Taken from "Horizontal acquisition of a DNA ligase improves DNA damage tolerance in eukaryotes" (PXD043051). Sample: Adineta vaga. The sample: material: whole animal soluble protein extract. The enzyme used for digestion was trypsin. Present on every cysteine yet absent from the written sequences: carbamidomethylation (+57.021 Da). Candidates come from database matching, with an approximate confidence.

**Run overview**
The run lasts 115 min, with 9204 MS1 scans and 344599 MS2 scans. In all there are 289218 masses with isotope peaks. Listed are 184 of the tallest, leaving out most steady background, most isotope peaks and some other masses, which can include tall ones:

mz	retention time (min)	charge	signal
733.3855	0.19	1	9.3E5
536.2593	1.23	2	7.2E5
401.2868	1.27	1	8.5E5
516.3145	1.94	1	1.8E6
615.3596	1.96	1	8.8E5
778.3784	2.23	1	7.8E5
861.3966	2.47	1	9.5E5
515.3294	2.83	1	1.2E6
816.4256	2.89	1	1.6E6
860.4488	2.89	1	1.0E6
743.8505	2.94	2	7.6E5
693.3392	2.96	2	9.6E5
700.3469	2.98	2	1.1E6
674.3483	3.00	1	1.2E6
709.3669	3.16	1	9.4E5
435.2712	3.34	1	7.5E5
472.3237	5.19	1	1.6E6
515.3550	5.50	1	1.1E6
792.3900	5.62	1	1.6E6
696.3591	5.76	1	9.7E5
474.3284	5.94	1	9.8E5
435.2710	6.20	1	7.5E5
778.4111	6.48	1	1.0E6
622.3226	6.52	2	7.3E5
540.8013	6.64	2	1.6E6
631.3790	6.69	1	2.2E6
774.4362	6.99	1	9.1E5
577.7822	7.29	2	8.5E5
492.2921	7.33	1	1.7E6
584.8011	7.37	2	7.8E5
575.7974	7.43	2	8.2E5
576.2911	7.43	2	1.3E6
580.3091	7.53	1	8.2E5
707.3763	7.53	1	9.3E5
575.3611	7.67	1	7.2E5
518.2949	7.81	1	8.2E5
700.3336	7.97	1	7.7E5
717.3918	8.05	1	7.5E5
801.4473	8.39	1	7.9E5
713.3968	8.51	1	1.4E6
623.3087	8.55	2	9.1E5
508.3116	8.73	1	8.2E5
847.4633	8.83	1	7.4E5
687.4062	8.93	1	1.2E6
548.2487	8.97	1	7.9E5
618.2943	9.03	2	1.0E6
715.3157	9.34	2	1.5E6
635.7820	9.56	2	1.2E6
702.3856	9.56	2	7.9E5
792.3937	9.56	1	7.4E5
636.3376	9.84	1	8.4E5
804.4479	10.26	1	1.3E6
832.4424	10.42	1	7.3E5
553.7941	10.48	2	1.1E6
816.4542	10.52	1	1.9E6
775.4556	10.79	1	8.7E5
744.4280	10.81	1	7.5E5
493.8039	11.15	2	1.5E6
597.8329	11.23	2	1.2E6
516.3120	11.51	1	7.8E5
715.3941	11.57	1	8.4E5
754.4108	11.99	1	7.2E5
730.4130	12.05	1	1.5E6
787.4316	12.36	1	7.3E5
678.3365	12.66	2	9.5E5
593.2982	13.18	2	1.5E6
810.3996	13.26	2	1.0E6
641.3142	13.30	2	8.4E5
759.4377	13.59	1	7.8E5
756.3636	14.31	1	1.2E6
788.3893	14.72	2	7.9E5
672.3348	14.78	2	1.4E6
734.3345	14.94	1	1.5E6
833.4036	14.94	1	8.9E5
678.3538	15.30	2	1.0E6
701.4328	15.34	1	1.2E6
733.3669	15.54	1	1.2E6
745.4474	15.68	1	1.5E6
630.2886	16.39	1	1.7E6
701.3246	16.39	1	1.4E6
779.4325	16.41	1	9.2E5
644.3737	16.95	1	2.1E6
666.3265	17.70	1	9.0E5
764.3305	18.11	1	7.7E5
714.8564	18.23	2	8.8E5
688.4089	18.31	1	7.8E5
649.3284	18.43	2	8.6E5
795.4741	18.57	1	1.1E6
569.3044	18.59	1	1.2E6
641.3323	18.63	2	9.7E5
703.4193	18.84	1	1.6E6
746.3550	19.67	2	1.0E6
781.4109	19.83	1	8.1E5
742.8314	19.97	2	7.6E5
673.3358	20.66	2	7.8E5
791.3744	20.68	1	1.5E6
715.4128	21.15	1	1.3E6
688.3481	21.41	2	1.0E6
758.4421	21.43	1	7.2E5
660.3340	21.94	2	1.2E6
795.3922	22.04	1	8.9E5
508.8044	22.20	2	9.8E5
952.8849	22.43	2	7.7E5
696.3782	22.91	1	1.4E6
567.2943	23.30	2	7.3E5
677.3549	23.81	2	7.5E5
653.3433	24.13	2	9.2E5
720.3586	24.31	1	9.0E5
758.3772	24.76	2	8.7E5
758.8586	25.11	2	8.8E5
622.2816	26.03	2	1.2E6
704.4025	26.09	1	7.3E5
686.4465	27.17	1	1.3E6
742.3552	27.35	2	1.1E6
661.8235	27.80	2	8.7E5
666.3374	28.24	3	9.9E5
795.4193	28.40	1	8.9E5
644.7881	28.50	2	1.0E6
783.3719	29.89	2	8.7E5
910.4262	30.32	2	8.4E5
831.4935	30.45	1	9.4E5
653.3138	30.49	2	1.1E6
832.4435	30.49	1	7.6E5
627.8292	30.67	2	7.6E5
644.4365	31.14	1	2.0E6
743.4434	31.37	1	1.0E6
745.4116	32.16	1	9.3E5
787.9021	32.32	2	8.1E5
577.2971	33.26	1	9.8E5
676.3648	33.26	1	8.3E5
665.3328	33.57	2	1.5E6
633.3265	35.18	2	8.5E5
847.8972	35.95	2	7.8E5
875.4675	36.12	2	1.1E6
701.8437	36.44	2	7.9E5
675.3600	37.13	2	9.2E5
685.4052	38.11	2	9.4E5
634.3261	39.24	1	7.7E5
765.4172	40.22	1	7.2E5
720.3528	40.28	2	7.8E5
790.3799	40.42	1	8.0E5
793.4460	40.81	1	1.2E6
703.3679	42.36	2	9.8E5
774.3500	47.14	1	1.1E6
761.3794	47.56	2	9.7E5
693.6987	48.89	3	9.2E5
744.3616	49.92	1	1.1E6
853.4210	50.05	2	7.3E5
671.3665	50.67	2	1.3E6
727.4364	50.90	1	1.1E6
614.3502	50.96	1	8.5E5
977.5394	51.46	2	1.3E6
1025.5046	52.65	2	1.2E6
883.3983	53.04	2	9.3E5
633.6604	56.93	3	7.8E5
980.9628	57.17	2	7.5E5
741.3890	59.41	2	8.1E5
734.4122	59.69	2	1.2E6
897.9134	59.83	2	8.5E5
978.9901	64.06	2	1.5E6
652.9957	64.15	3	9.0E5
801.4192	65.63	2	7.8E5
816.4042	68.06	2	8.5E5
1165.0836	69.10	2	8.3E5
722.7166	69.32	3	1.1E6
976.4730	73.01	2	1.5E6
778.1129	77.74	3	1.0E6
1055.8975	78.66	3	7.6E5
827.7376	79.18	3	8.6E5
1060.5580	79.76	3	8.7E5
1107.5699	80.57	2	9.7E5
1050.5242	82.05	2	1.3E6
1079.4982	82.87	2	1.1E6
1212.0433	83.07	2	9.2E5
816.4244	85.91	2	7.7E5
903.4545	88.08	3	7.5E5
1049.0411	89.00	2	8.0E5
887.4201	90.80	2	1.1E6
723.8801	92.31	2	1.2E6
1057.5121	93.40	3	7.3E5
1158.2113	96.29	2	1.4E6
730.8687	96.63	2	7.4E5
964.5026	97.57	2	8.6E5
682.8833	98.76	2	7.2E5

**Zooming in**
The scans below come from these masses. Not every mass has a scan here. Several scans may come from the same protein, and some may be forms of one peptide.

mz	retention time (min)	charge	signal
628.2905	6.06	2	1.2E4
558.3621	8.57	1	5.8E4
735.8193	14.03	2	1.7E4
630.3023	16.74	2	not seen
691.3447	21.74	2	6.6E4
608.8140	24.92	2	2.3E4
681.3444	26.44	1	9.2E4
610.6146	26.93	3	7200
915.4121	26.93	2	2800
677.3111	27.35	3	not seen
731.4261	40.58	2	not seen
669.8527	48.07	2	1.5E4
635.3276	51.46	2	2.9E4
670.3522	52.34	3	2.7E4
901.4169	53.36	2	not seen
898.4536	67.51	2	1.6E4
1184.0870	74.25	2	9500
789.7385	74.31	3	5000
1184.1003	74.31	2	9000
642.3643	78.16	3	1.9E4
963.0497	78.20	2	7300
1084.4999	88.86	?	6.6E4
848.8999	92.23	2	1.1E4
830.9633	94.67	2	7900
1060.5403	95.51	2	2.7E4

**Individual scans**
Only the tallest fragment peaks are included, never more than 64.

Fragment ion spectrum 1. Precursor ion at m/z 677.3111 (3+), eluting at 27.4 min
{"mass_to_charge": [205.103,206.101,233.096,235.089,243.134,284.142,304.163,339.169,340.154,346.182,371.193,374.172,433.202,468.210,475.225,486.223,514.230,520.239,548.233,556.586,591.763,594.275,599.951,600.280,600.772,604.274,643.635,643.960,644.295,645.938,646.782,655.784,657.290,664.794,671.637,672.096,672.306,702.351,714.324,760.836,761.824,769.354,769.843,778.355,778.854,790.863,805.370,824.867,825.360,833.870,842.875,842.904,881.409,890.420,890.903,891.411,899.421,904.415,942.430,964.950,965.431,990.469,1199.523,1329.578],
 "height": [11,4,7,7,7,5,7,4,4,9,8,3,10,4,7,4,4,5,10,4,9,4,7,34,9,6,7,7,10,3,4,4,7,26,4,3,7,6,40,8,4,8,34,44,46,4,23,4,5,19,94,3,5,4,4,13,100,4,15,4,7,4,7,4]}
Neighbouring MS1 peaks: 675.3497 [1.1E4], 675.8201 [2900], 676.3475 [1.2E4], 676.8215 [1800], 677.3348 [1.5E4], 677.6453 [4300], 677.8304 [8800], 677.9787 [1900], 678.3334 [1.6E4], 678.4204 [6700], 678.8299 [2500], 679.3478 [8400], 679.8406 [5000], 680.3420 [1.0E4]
Ion assignments: -
Proposed peptide: unassigned

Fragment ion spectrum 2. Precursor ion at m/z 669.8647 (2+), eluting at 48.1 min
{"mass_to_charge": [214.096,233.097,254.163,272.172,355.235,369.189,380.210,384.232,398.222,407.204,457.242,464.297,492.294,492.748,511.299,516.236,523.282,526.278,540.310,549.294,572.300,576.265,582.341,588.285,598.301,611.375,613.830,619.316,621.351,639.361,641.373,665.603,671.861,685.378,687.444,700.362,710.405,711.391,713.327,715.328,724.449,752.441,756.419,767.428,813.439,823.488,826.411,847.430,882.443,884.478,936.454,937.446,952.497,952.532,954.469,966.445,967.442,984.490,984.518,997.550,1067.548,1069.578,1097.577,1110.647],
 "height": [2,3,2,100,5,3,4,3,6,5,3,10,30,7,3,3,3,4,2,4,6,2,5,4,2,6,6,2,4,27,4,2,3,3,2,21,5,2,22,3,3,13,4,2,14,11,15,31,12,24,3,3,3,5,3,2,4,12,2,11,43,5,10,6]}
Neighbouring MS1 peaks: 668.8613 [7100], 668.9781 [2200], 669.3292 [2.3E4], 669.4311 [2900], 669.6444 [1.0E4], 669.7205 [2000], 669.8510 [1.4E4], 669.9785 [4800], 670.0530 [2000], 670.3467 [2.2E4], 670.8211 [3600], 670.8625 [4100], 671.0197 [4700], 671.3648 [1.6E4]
Ion assignments:
y2	272.17
y4	516.24
y6	700.36
y7	847.43
y8	984.49
y8++	492.75
y9	1097.58
y9++	549.29
b3	355.24
b4	492.29
b5	639.36
b6	752.44
b7	823.49
b8	952.53
b9	1067.55
y2-H2O	254.16
y3-H2O	369.19
b5-H2O	621.35
a4	464.30
a6	724.45
internal LHFL	511.30
internal QLHF	526.28
Proposed peptide: IQLHFLAEDPR, probability 99%

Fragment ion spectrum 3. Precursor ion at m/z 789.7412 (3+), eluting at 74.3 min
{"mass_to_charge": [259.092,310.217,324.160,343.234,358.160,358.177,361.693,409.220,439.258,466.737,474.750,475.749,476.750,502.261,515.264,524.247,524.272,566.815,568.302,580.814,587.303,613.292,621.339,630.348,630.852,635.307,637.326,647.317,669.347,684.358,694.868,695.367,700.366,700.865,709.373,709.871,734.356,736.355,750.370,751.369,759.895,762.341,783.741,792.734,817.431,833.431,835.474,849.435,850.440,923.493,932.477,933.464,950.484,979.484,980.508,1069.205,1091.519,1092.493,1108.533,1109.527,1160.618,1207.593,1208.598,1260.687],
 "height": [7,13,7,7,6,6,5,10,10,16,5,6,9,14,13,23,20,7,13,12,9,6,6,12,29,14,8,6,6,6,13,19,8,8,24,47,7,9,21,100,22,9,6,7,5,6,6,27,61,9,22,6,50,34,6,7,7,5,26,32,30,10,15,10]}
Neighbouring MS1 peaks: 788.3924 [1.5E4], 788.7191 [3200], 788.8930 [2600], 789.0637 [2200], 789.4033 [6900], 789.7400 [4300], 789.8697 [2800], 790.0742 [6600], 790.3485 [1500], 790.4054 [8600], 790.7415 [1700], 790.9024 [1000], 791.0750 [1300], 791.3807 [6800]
Ion assignments:
y3	409.22
y4	524.25
y5	637.33
y6	751.37
y7	850.44
y8	979.48
y9	1108.53
y10	1207.59
y12++	709.37
y13++	759.90
b3	343.23
b5	587.30
b6	750.37
b7	849.44
b8	950.48
b8++	475.75
b9++	524.27
b10	1160.62
b10++	580.81
b11++	630.35
b12++	694.87
y12-H2O++	700.37
b8-H2O	932.48
b8-NH3	933.46
b8-H2O++	466.74
b9-H2O++	515.26
b11-H2O++	621.34
p-H2O+++	783.74
internal EE	259.09
internal VEE	358.16
internal PIVE	439.26
internal PIVEE	568.30
b12++ M+1	695.37
y12-H2O++ M+1	700.87
y9 M+1	1109.53
Proposed peptide: TIKDEYVTPIVEEVNLDYAR, probability 99%

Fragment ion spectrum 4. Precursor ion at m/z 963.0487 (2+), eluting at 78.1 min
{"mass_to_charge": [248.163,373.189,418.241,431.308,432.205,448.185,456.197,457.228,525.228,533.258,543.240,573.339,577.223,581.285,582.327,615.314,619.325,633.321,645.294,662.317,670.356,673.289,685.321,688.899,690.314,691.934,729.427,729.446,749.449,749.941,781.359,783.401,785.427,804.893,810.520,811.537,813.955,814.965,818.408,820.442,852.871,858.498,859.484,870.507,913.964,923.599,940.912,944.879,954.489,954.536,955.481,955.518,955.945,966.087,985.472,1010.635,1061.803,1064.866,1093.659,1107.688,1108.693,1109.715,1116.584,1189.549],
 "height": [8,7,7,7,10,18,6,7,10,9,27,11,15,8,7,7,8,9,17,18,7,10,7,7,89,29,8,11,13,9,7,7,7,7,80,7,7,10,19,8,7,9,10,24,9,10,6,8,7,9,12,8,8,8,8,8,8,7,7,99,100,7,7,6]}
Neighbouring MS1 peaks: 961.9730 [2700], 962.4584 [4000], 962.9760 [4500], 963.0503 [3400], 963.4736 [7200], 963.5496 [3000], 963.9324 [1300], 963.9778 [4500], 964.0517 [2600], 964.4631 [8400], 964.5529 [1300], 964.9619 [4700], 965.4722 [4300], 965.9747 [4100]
Ion assignments:
y7	810.52
y8	923.60
y9	1010.64
y10	1107.69
y12++	691.93
y13++	749.45
y14++	813.96
y15++	870.51
b5	543.24
b6	690.31
b7	818.41
b5-H2O	525.23
b6-NH3	673.29
b9-NH3	985.47
a6	662.32
p-NH3++	954.54
y10 M+1	1108.69
Proposed peptide: GQIEDFKPSIPLIQALR, probability 99%

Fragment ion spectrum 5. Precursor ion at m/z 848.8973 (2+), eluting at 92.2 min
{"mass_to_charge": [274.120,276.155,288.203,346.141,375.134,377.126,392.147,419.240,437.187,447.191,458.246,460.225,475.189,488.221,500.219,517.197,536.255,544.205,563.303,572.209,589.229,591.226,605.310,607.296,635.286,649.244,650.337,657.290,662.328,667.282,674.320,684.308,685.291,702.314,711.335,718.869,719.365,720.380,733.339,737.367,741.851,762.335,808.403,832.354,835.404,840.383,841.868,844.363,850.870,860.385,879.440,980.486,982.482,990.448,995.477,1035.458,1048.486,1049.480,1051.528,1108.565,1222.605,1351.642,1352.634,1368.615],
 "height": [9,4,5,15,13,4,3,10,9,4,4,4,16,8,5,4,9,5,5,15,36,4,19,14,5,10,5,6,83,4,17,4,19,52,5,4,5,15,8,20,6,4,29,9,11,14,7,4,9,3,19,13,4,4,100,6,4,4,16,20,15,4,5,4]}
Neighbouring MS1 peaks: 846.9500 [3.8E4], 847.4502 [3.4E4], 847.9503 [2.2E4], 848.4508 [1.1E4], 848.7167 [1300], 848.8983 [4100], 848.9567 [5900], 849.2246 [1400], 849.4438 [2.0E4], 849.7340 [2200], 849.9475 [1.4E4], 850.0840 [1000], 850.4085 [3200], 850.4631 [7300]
Ion assignments:
y2	288.20
y3	419.24
y5	605.31
y6	662.33
y8	995.48
y9	1108.57
y10	1222.61
y11	1351.64
y12++	741.85
b3	346.14
b4	475.19
b5	589.23
b6	702.31
b8	1035.46
y12-NH3++	733.34
b5-NH3	572.21
b6-H2O	684.31
b6-NH3	685.29
b7-NH3	832.35
a4	447.19
a6	674.32
p-NH3++	840.38
internal MEN	375.13
internal MENI	488.22
y11 M+1	1352.63
Proposed peptide: DVMENIFWGGEMLR, probability 99%

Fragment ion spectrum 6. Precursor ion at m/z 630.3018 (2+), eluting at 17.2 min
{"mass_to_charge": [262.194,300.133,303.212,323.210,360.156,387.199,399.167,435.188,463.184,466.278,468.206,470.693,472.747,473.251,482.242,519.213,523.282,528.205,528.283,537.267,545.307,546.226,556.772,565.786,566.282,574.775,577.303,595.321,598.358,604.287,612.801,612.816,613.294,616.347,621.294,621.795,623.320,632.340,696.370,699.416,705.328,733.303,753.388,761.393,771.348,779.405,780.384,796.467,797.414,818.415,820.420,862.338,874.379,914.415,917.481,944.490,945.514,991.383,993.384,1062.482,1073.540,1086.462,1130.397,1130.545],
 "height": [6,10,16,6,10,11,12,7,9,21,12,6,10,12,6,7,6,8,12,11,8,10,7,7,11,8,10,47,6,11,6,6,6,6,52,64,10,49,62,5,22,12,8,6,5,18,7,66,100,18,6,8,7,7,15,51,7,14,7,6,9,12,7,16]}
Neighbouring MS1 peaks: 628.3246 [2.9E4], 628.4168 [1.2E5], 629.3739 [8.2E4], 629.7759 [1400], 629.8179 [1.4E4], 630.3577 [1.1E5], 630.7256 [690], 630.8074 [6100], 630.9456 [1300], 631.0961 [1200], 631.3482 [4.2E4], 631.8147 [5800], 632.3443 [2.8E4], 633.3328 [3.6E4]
Ion assignments:
y2	303.21
y3	466.28
y4	595.32
y5	696.37
y6	797.41
y7	944.49
y7++	472.75
y8	1073.54
y8++	537.27
y9	1130.55
y9++	565.79
b4	463.18
y4-H2O	577.30
y6-H2O	779.41
y6-NH3	780.38
y9-H2O++	556.77
b5-H2O	546.23
a4	435.19
p-H2O++	621.29
p-NH3++	621.80
y7++ M+1	473.25
Proposed peptide: EGEFTTEYKR, probability 99%

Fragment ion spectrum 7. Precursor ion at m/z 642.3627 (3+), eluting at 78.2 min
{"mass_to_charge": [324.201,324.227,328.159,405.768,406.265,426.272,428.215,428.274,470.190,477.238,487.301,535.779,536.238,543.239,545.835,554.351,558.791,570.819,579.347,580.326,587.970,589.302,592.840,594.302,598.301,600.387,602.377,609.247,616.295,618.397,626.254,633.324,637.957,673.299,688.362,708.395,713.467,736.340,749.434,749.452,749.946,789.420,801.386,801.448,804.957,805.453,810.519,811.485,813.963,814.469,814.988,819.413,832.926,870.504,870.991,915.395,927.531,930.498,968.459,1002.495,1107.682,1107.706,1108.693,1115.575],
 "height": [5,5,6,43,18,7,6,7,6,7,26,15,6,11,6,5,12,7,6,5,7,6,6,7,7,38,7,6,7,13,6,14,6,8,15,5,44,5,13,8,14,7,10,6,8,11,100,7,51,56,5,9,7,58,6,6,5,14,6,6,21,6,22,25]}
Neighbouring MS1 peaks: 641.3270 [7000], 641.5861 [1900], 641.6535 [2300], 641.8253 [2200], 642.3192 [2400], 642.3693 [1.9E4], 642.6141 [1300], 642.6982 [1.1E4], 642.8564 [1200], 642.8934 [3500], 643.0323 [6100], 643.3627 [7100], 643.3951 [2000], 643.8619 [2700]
Same neutral mass as scan 4, in a different charge state and at about the same time. Shared peaks include scan 4's b5, y7, y10, y13++, y14++ and y15++.
Ion assignments:
y4	487.30
y5	600.39
y6	713.47
y7	810.52
y7++	405.77
y10	1107.68
y10++	554.35
y11++	618.40
y13++	749.43
y14++	813.96
y15++	870.50
b4	428.22
b5	543.24
b9	1002.50
b10	1115.58
y10-NH3++	545.84
y14-H2O++	804.96
y14-NH3++	805.45
b7-NH3	801.39
b11-NH3++	598.30
internal IPL	324.23
internal KPSI	426.27
y14++ M+1	814.47
y10 M+1	1108.69
Proposed peptide: GQIEDFKPSIPLIQALR, probability 90%

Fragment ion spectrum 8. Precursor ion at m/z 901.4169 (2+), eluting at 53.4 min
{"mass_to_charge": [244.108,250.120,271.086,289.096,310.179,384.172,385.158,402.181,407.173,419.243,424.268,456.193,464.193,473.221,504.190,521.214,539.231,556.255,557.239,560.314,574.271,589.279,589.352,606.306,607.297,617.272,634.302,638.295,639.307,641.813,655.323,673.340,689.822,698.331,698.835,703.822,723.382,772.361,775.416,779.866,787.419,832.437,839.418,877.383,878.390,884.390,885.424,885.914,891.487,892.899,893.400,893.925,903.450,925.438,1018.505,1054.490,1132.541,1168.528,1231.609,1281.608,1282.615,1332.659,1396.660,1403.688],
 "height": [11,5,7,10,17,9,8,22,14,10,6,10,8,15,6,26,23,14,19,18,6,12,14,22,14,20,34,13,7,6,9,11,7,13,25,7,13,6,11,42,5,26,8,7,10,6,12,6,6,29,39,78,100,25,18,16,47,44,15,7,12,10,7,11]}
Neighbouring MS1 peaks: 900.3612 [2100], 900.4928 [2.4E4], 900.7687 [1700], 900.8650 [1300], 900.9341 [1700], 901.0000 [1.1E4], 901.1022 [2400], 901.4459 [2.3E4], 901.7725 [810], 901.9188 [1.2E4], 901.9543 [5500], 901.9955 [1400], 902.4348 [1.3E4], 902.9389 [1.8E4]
Ion assignments:
y2	310.18
y4	560.31
y5	723.38
y7	925.44
y8	1054.49
y9	1168.53
y10	1281.61
y11++	698.33
y12++	779.87
b2	244.11
b3	407.17
b4	521.21
b5	634.30
b7	877.38
y11-NH3++	689.82
b4-NH3	504.19
b5-NH3	617.27
a5	606.31
p-NH3++	892.90
internal WYN	464.19
p-NH3++ M+1	893.40
Proposed peptide: GWYNINESDYHIYK, probability 99%

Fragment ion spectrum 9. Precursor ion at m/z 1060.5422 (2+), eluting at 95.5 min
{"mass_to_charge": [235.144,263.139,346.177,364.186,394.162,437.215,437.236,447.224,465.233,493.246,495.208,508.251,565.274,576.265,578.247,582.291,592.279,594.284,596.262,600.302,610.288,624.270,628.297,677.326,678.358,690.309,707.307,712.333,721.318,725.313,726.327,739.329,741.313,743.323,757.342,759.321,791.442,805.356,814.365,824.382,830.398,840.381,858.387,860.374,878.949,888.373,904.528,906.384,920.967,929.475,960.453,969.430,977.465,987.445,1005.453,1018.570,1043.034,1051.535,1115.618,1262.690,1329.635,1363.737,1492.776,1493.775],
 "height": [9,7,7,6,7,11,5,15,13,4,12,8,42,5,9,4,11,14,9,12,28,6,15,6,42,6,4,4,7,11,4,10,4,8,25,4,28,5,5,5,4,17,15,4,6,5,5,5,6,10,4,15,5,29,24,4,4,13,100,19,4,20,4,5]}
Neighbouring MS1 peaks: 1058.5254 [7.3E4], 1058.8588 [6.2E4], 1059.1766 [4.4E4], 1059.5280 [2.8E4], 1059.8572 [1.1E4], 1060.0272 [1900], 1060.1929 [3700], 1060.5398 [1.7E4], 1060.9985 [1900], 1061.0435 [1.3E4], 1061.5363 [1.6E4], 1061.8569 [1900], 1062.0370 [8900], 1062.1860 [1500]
Ion assignments: -
Proposed peptide: not identified

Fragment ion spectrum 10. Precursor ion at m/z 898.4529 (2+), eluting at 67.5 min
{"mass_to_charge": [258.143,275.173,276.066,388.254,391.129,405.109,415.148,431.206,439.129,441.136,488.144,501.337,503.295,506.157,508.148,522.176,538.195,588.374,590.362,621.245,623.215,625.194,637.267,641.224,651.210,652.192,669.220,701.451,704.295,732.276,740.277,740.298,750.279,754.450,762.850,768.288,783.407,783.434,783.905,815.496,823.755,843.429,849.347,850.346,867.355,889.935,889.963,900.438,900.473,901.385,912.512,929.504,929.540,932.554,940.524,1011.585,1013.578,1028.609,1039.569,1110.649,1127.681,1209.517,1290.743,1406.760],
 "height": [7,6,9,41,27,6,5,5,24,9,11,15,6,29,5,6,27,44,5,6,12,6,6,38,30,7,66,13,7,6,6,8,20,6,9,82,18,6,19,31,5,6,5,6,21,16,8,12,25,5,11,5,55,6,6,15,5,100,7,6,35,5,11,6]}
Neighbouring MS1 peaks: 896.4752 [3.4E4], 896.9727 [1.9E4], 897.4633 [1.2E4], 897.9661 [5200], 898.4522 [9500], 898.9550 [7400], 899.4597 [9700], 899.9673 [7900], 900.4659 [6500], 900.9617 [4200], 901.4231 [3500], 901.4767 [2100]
Ion assignments:
y2	275.17
y3	388.25
y4	501.34
y5	588.37
y6	701.45
y7	815.50
y8	929.54
y9	1028.61
y10	1127.68
y11	1290.74
y13++	783.41
b3	391.13
b4	506.16
b5	669.22
b6	768.29
b7	867.36
y2-NH3	258.14
y8-NH3	912.51
y9-NH3	1011.59
y10-NH3	1110.65
b4-H2O	488.14
b5-H2O	651.21
b6-H2O	750.28
b7-H2O	849.35
a5	641.22
a6	740.30
p-NH3++	889.94
internal CD	276.07
internal ECD	405.11
internal CDY	439.13
internal CDYV	538.20
y13++ M+1	783.91
Proposed peptide: TECDYVVNNLSLLQK, probability 99%

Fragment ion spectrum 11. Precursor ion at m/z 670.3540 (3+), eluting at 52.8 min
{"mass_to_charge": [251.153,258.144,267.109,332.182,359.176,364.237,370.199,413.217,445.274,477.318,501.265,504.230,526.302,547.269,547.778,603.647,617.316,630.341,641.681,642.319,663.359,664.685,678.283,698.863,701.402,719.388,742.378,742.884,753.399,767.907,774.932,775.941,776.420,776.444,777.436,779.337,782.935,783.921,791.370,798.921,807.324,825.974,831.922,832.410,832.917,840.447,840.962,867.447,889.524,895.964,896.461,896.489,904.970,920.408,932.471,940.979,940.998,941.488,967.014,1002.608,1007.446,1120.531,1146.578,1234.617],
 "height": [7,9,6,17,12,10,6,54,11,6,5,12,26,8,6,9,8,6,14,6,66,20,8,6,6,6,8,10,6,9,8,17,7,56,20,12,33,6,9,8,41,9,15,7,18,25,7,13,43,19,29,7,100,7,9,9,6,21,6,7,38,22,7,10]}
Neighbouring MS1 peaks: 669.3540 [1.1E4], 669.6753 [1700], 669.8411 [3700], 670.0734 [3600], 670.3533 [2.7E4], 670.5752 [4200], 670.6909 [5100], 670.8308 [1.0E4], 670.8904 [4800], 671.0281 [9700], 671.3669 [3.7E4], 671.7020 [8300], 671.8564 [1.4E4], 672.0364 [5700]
Ion assignments: -
Proposed peptide: no peptide assigned

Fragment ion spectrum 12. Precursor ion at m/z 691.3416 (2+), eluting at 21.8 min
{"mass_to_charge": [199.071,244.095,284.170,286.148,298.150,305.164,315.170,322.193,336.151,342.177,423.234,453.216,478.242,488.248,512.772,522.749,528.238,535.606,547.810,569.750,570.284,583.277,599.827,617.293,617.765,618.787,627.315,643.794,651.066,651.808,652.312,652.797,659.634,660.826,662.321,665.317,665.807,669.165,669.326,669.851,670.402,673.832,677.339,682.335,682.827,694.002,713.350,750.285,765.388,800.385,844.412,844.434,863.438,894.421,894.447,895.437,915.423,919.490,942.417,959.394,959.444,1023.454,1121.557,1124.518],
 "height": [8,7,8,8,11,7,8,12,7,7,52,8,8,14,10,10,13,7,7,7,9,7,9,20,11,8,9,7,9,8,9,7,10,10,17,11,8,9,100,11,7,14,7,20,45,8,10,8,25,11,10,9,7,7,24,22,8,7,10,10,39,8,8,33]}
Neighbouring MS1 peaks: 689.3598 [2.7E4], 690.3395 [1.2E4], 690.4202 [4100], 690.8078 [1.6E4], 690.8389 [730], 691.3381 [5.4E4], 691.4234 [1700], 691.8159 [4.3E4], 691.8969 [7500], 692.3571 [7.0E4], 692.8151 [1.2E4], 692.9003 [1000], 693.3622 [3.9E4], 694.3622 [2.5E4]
Ion assignments:
y2	322.19
y3	423.23
y5	652.31
y6	765.39
y7	894.42
y8	1023.45
y9	1124.52
b7	844.41
b8	959.44
y2-NH3	305.16
b8-NH3	942.42
p-H2O++	682.34
p-NH3++	682.83
Proposed peptide: T[Formyl]KTEELNDTFR, probability 85%; alternatively [Formyl]-TKTEELNDTFR, probability 5%
The fragments leave the site open.

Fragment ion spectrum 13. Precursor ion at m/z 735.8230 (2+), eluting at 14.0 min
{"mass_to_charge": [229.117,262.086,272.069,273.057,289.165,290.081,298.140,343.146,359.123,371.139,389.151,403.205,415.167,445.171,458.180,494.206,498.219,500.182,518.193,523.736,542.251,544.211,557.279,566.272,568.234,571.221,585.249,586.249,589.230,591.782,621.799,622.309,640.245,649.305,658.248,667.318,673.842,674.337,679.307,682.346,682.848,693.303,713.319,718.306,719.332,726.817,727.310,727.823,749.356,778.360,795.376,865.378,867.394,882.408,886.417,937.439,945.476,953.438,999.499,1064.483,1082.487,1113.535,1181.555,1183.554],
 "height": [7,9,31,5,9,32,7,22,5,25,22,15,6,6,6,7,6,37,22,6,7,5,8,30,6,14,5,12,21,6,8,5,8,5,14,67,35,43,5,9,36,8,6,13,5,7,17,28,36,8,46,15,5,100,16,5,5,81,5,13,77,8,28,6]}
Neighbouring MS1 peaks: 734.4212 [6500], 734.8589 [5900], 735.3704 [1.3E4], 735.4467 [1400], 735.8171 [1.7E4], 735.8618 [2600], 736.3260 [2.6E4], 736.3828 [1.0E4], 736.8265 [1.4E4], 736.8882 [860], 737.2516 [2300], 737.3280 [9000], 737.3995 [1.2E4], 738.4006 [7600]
Ion assignments:
y2	289.17
y3	403.21
y4	566.27
y5	667.32
y6	795.38
y7	882.41
y8	953.44
y9	1082.49
y10	1181.56
b2	290.08
b3	389.15
b4	518.19
b5	589.23
y5-H2O	649.31
y7-NH3	865.38
y9-H2O	1064.48
b2-H2O	272.07
b3-H2O	371.14
b4-H2O	500.18
b5-H2O	571.22
b6-H2O	658.25
a2	262.09
p-H2O++	726.82
p-NH3++	727.31
internal VE	229.12
Proposed peptide: ECVEASQTYNNR, probability 99%

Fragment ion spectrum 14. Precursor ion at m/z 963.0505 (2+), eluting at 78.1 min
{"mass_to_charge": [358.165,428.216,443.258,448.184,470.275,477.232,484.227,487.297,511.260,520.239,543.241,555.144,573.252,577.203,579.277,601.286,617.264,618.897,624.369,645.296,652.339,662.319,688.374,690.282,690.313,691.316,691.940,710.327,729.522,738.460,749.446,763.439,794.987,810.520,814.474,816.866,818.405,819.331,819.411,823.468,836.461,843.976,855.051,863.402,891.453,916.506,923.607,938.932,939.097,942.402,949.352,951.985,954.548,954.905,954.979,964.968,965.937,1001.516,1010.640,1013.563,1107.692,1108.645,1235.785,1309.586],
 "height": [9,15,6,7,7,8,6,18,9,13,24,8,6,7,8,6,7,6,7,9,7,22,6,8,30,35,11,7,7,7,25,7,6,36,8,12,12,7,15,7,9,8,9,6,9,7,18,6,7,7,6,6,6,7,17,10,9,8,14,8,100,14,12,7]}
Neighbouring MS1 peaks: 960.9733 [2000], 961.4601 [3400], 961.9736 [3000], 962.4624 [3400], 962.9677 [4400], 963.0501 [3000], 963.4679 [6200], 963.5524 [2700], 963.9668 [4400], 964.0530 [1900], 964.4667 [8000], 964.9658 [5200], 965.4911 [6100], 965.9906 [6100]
Same precursor as scan 4 and at about the same time. Shared peaks include scan 4's b6, b7, y7, y8, y9, y10, y12++ and y13++.
Ion assignments:
y4	487.30
y7	810.52
y8	923.61
y9	1010.64
y10	1107.69
y11	1235.79
y12++	691.94
y13++	749.45
b4	428.22
b5	543.24
b6	690.31
b7	818.41
y4-NH3	470.28
a6	662.32
p-NH3++	954.55
internal IED	358.17
internal EDFK	520.24
Proposed peptide: GQIEDFKPSIPLIQALR, probability 99%

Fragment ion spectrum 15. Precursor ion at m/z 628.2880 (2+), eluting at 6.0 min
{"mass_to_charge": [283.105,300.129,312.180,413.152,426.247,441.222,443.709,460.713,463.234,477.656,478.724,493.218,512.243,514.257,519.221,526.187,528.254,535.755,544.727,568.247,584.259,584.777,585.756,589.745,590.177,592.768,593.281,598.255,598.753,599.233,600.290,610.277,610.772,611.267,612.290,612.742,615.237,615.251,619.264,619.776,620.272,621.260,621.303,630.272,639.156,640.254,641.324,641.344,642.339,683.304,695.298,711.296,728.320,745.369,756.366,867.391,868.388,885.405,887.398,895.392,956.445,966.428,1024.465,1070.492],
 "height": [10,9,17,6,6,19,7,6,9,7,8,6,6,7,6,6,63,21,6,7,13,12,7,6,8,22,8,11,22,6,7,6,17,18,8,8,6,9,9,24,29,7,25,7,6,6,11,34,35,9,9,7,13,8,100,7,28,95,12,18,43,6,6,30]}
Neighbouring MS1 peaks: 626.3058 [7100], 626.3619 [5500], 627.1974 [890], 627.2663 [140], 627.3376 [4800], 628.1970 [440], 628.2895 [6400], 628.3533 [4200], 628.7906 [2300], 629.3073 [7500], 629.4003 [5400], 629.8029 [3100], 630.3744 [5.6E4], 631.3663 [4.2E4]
Ion assignments:
y2	312.18
y3	441.22
y4	528.25
y5	641.34
y6	756.37
y7	885.41
y8	956.45
y8++	478.72
y9	1070.49
y9++	535.76
y10++	592.77
b3	300.13
b6	615.24
b7	728.32
y7-H2O	867.39
y7-NH3	868.39
y10-NH3++	584.26
b3-NH3	283.11
b7-NH3	711.30
p-NH3++	619.78
p-NH3++ M+1	620.27
Proposed peptide: ANNAEDLSEHR, probability 99%

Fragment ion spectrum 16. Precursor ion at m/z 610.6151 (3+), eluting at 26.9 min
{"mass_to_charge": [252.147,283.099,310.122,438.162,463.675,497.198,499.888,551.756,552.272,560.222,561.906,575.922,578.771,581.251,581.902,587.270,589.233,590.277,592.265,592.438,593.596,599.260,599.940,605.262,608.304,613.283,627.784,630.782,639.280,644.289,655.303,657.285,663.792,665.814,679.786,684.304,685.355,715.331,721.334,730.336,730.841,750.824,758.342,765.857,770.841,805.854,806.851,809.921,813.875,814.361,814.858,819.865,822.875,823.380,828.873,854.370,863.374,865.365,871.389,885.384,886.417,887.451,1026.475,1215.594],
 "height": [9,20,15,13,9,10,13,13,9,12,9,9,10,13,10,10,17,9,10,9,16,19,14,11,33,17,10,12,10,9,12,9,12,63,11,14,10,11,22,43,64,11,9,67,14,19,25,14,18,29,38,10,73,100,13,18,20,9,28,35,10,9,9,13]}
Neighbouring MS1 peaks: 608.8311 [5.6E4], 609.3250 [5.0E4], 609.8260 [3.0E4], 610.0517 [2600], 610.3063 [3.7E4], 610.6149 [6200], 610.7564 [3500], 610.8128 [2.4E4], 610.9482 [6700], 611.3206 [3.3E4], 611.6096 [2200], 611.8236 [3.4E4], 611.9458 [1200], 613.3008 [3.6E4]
Relative to scan 15, the neutral mass is about 574.26 Da heavier. Shifted by that mass, divided by the ion's charge: scan 15's y5 to 1215.59 (y9 here), y8++ to 765.86 (y12++ here), y9++ to 822.88 (y13++ here).
Ion assignments:
y8++	551.76
y9	1215.59
y9++	608.30
y10++	665.81
y11++	730.34
y12++	765.86
y13++	822.88
y11-H2O++	721.33
y13-H2O++	813.88
y13-NH3++	814.36
y14-NH3++	871.39
y11++ M+1	730.84
y13-NH3++ M+1	814.86
y13++ M+1	823.38
Proposed peptide: ANNAEDLSEHREWMK, probability 90%

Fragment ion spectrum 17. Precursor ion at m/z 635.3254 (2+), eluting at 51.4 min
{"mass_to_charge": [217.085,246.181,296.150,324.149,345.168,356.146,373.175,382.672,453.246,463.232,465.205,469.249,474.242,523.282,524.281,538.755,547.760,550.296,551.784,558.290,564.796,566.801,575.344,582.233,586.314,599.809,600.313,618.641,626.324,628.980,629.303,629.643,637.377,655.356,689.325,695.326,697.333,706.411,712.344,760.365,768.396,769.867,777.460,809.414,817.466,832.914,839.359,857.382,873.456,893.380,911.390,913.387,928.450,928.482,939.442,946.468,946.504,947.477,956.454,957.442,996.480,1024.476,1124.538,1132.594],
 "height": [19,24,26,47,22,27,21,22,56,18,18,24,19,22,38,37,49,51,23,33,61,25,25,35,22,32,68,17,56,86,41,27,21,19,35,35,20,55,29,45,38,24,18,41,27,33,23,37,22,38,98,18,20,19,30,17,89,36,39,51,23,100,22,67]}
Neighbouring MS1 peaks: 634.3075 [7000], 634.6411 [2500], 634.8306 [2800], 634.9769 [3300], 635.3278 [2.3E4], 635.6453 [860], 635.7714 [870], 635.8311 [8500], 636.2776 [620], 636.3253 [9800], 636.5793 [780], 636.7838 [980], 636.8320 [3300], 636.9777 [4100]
Ion assignments:
y2	246.18
y5	575.34
y7	817.47
y8	946.50
y9	1132.59
y9++	566.80
b2	324.15
b4	582.23
b5	695.33
b7	911.39
b8	1024.48
y9-NH3++	558.29
b6-H2O++	382.67
b7-H2O	893.38
a2	296.15
a8	996.48
p-H2O++	626.32
Proposed peptide: HWEELSELVK, probability 99%

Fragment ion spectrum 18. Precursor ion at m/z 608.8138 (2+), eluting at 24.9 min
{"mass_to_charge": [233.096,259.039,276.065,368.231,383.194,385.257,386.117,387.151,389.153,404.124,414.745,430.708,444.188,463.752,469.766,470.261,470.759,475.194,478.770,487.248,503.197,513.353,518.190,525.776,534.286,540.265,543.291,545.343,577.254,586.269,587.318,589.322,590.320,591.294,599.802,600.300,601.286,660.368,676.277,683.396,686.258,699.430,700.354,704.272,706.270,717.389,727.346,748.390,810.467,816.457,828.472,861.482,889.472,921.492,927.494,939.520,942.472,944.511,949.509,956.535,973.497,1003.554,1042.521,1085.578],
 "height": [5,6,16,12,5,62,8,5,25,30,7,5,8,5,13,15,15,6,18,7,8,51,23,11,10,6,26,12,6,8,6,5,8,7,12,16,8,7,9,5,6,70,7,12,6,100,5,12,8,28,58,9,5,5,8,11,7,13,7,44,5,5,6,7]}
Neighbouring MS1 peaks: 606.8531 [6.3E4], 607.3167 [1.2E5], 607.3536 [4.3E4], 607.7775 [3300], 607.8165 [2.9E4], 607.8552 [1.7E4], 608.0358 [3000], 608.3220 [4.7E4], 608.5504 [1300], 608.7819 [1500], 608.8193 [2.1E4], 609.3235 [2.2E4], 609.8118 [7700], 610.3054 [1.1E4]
Ion assignments:
y3	385.26
y4	513.35
y5	699.43
y6	828.47
y6++	414.75
y7	956.54
y7++	478.77
y8	1085.58
y8++	543.29
b3	389.15
b4	518.19
b5	704.27
b8	1042.52
y3-NH3	368.23
y6-H2O	810.47
y7-NH3	939.52
y7-H2O++	469.77
y7-NH3++	470.26
y8-H2O++	534.29
b5-H2O	686.26
a2	233.10
a5	676.28
p-H2O++	599.80
p-NH3++	600.30
internal EQE	387.15
internal QEW	444.19
y7-NH3++ M+1	470.76
Proposed peptide: MEQEWKPIR, probability 99%

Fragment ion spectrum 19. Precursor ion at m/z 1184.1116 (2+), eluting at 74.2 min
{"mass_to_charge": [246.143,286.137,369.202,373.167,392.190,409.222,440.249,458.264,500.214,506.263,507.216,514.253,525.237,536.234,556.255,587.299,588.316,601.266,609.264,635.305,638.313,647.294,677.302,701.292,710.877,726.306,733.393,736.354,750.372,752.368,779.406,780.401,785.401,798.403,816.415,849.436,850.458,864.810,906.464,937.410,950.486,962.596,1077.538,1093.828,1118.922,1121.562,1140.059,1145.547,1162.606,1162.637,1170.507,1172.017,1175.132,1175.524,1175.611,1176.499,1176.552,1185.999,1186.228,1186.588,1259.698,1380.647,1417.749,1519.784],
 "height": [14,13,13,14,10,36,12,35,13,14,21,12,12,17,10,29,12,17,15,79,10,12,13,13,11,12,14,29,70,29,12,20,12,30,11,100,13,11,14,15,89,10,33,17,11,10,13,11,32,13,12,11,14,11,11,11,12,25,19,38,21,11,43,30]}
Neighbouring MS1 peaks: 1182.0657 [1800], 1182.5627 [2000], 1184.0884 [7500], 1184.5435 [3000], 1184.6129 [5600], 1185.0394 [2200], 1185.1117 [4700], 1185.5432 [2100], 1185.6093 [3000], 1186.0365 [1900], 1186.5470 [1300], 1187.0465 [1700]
Same neutral mass as scan 3, at another charge and at about the same time. The peaks in common include scan 3's b5, b6, b7, b8, y3 and y7.
Ion assignments:
y3	409.22
y7	850.46
y12	1417.75
b4	458.26
b5	587.30
b6	750.37
b7	849.44
b8	950.49
b11	1259.70
y3-NH3	392.19
y4-NH3	507.22
b4-H2O	440.25
p-H2O++	1175.13
p-NH3++	1175.61
Proposed peptide: TIKDEYVTPIVEEVNLDYAR, probability 90%

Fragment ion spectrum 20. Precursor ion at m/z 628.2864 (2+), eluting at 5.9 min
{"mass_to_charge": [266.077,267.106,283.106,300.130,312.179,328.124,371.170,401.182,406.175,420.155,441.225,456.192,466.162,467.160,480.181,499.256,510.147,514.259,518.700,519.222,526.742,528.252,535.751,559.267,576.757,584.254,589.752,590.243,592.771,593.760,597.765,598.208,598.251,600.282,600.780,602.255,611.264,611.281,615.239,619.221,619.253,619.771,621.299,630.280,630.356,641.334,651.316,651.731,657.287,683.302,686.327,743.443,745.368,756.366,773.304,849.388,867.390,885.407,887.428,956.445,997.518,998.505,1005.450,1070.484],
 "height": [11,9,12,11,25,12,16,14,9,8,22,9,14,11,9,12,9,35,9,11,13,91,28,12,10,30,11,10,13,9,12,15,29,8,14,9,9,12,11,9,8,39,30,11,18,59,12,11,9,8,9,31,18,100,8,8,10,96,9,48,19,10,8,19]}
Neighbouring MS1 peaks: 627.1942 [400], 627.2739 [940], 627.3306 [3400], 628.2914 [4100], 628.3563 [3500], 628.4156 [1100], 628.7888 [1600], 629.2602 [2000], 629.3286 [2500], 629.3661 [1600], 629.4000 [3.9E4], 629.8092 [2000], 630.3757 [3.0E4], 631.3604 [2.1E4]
Same precursor as scan 15 and at about the same time. The peaks in common include scan 15's y4, y5, y6, y7, y8, y9, y9++ and y10++.
Ion assignments:
y2	312.18
y3	441.23
y4	528.25
y5	641.33
y6	756.37
y7	885.41
y8	956.45
y9	1070.48
y9++	535.75
y10++	592.77
b3	300.13
b4	371.17
b6	615.24
y7-H2O	867.39
y9-H2O++	526.74
y10-NH3++	584.25
b3-NH3	283.11
b6-NH3	598.21
p-NH3++	619.77
Proposed peptide: ANNAEDLSEHR, probability 99%

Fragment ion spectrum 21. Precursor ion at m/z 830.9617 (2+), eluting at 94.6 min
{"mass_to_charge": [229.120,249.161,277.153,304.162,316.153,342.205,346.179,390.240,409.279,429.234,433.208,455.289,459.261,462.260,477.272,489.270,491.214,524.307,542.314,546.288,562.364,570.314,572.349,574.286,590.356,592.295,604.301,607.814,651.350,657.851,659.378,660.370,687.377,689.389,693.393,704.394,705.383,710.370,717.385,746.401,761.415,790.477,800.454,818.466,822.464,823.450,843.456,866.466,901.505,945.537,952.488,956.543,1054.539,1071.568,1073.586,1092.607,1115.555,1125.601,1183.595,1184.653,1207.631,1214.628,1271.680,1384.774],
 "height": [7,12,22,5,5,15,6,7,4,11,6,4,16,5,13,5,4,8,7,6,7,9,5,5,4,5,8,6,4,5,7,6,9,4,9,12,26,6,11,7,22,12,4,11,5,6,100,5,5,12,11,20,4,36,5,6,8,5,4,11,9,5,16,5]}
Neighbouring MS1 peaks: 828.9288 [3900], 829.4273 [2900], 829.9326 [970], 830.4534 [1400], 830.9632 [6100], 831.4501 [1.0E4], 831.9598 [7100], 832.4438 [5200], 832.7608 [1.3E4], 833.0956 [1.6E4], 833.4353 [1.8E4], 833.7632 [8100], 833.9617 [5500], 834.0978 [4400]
Ion assignments:
y2	304.16
y3	433.21
y4	546.29
y5	659.38
y6	746.40
y7	843.46
y8	956.54
y9	1071.57
y10	1184.65
y11	1271.68
y12	1384.77
b2	277.15
b3	390.24
b4	477.27
b5	590.36
b6	705.38
b7	818.47
y9-NH3	1054.54
b4-H2O	459.26
b5-H2O	572.35
b6-H2O	687.38
b7-H2O	800.45
a2	249.16
a5	562.36
a7	790.48
internal LD	229.12
internal SLD	316.15
internal LDL	342.21
internal LSLD	429.23
Proposed peptide: LYLSLDLPSLLEER, probability 99%

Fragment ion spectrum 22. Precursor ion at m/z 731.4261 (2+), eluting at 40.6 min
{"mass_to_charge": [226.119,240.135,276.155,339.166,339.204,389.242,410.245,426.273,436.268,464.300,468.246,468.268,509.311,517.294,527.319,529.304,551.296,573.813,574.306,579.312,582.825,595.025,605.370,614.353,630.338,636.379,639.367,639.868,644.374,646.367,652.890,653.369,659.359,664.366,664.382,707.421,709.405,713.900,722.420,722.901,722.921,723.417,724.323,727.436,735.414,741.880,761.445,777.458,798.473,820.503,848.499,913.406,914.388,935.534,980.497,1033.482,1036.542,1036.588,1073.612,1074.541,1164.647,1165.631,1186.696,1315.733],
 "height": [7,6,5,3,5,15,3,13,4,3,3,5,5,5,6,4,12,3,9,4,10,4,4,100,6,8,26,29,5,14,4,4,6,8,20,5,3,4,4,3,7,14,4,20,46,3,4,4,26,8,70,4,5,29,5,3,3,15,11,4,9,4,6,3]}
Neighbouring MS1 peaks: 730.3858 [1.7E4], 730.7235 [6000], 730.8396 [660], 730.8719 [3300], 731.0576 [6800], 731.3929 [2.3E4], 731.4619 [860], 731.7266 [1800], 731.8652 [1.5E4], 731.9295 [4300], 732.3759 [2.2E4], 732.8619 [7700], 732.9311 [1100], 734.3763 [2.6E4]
Ion assignments:
y2	276.16
y3	389.24
y4	517.29
y5	614.35
y6	727.44
y7	798.47
y8	935.53
y8++	468.27
y9	1036.59
y10	1164.65
y10++	582.83
y11++	639.37
b4	426.27
b5	527.32
b6	664.38
b7	735.41
b8	848.50
b10	1073.61
b11	1186.70
b12	1315.73
y10-H2O++	573.81
y10-NH3++	574.31
b5-H2O	509.31
b6-H2O	646.37
a6	636.38
a7	707.42
a8	820.50
p-H2O++	722.42
p-NH3++	722.92
internal PQ	226.12
internal IPQ	339.20
internal PQIE	468.25
y11++ M+1	639.87
Proposed peptide: AILQTHAIPQIEK, probability 99%

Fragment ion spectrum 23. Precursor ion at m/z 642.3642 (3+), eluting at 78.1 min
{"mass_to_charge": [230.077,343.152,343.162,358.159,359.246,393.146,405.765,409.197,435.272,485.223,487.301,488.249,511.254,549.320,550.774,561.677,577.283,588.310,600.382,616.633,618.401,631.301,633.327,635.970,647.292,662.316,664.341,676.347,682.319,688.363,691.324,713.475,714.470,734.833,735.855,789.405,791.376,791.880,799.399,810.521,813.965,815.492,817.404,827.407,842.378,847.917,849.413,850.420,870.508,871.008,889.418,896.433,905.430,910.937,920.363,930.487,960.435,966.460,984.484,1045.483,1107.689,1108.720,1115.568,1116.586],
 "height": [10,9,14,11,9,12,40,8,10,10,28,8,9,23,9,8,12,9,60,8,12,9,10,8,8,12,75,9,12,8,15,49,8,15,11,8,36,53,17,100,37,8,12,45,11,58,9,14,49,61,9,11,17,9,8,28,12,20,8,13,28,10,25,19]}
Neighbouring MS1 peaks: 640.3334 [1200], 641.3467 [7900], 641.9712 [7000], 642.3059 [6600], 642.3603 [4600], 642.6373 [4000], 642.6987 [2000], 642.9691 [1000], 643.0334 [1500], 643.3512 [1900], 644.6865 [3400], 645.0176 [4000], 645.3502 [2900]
Same precursor as scan 7 and at about the same time. Recurring here: scan 7's y5, y6, y7, y7++, y10, y11++, y14++ and y15++.
Ion assignments:
y3	359.25
y4	487.30
y5	600.38
y6	713.48
y7	810.52
y7++	405.77
y10	1107.69
y11++	618.40
y14++	813.97
y15++	870.51
b10	1115.57
b9-H2O	984.48
internal IED	358.16
internal DFKP	488.25
y15++ M+1	871.01
Proposed peptide: GQIEDFKPSIPLIQALR, probability 99%

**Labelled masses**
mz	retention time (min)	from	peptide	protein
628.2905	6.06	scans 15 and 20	ANNAEDLSEHR	Dynein heavy chain 1, axonemal (A0A813TSS1)
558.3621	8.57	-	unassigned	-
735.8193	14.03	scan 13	ECVEASQTYNNR	Dynein heavy chain 1, axonemal (A0A813TSS1)
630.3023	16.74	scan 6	EGEFTTEYKR	Dynein heavy chain 1, axonemal (A0A813TSS1)
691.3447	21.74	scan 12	T[Formyl]KTEELNDTFR (site uncertain)	Dynein heavy chain 1, axonemal (A0A813TSS1)
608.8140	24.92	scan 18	MEQEWKPIR	Dynein heavy chain 1, axonemal (A0A813TSS1)
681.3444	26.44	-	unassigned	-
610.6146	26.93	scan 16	ANNAEDLSEHREWMK	Dynein heavy chain 1, axonemal (A0A813TSS1)
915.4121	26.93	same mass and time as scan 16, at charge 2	ANNAEDLSEHREWMK	Dynein heavy chain 1, axonemal (A0A813TSS1)
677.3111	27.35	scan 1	unassigned	-
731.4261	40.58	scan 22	AILQTHAIPQIEK	Dynein heavy chain 1, axonemal (A0A813TSS1)
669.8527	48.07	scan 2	IQLHFLAEDPR	Dynein heavy chain 1, axonemal (A0A813TSS1)
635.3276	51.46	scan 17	HWEELSELVK	Dynein heavy chain 1, axonemal (A0A813TSS1)
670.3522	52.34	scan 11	unassigned	-
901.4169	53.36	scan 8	GWYNINESDYHIYK	Dynein heavy chain 1, axonemal (A0A813TSS1)
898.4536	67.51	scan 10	TECDYVVNNLSLLQK	Dynein heavy chain 1, axonemal (A0A813TSS1)
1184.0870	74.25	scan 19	TIKDEYVTPIVEEVNLDYAR	Dynein heavy chain 1, axonemal (A0A813TSS1)
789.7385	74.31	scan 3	TIKDEYVTPIVEEVNLDYAR	Dynein heavy chain 1, axonemal (A0A813TSS1)
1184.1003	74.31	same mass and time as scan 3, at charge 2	TIKDEYVTPIVEEVNLDYAR	Dynein heavy chain 1, axonemal (A0A813TSS1)
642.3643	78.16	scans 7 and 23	GQIEDFKPSIPLIQALR	Dynein heavy chain 1, axonemal (A0A813TSS1)
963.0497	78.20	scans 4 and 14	GQIEDFKPSIPLIQALR	Dynein heavy chain 1, axonemal (A0A813TSS1)
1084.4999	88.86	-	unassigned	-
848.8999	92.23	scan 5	DVMENIFWGGEMLR	Dynein heavy chain 1, axonemal (A0A813TSS1)
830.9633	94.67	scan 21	LYLSLDLPSLLEER	Dynein heavy chain 1, axonemal (A0A813TSS1)
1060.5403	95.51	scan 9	unassigned	-

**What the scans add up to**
- Scans 2, 3, 4, 5, 6, 7, 8, 10, 12, 13, 14, 15, 16, 17, 18, 19, 20, 21, 22 and 23: 15 peptides of Dynein heavy chain 1, axonemal (EDS130_LOCUS5585, A0A813TSS1, Adineta ricciae). These scans cover residues 103-112, 148-161, 346-356, 413-432, 503-517, 565-578, 677-703, 826-836, 846-860, 976-987, 1106-1122, 1130-1139 and 1185-1193 of its 3606 residues.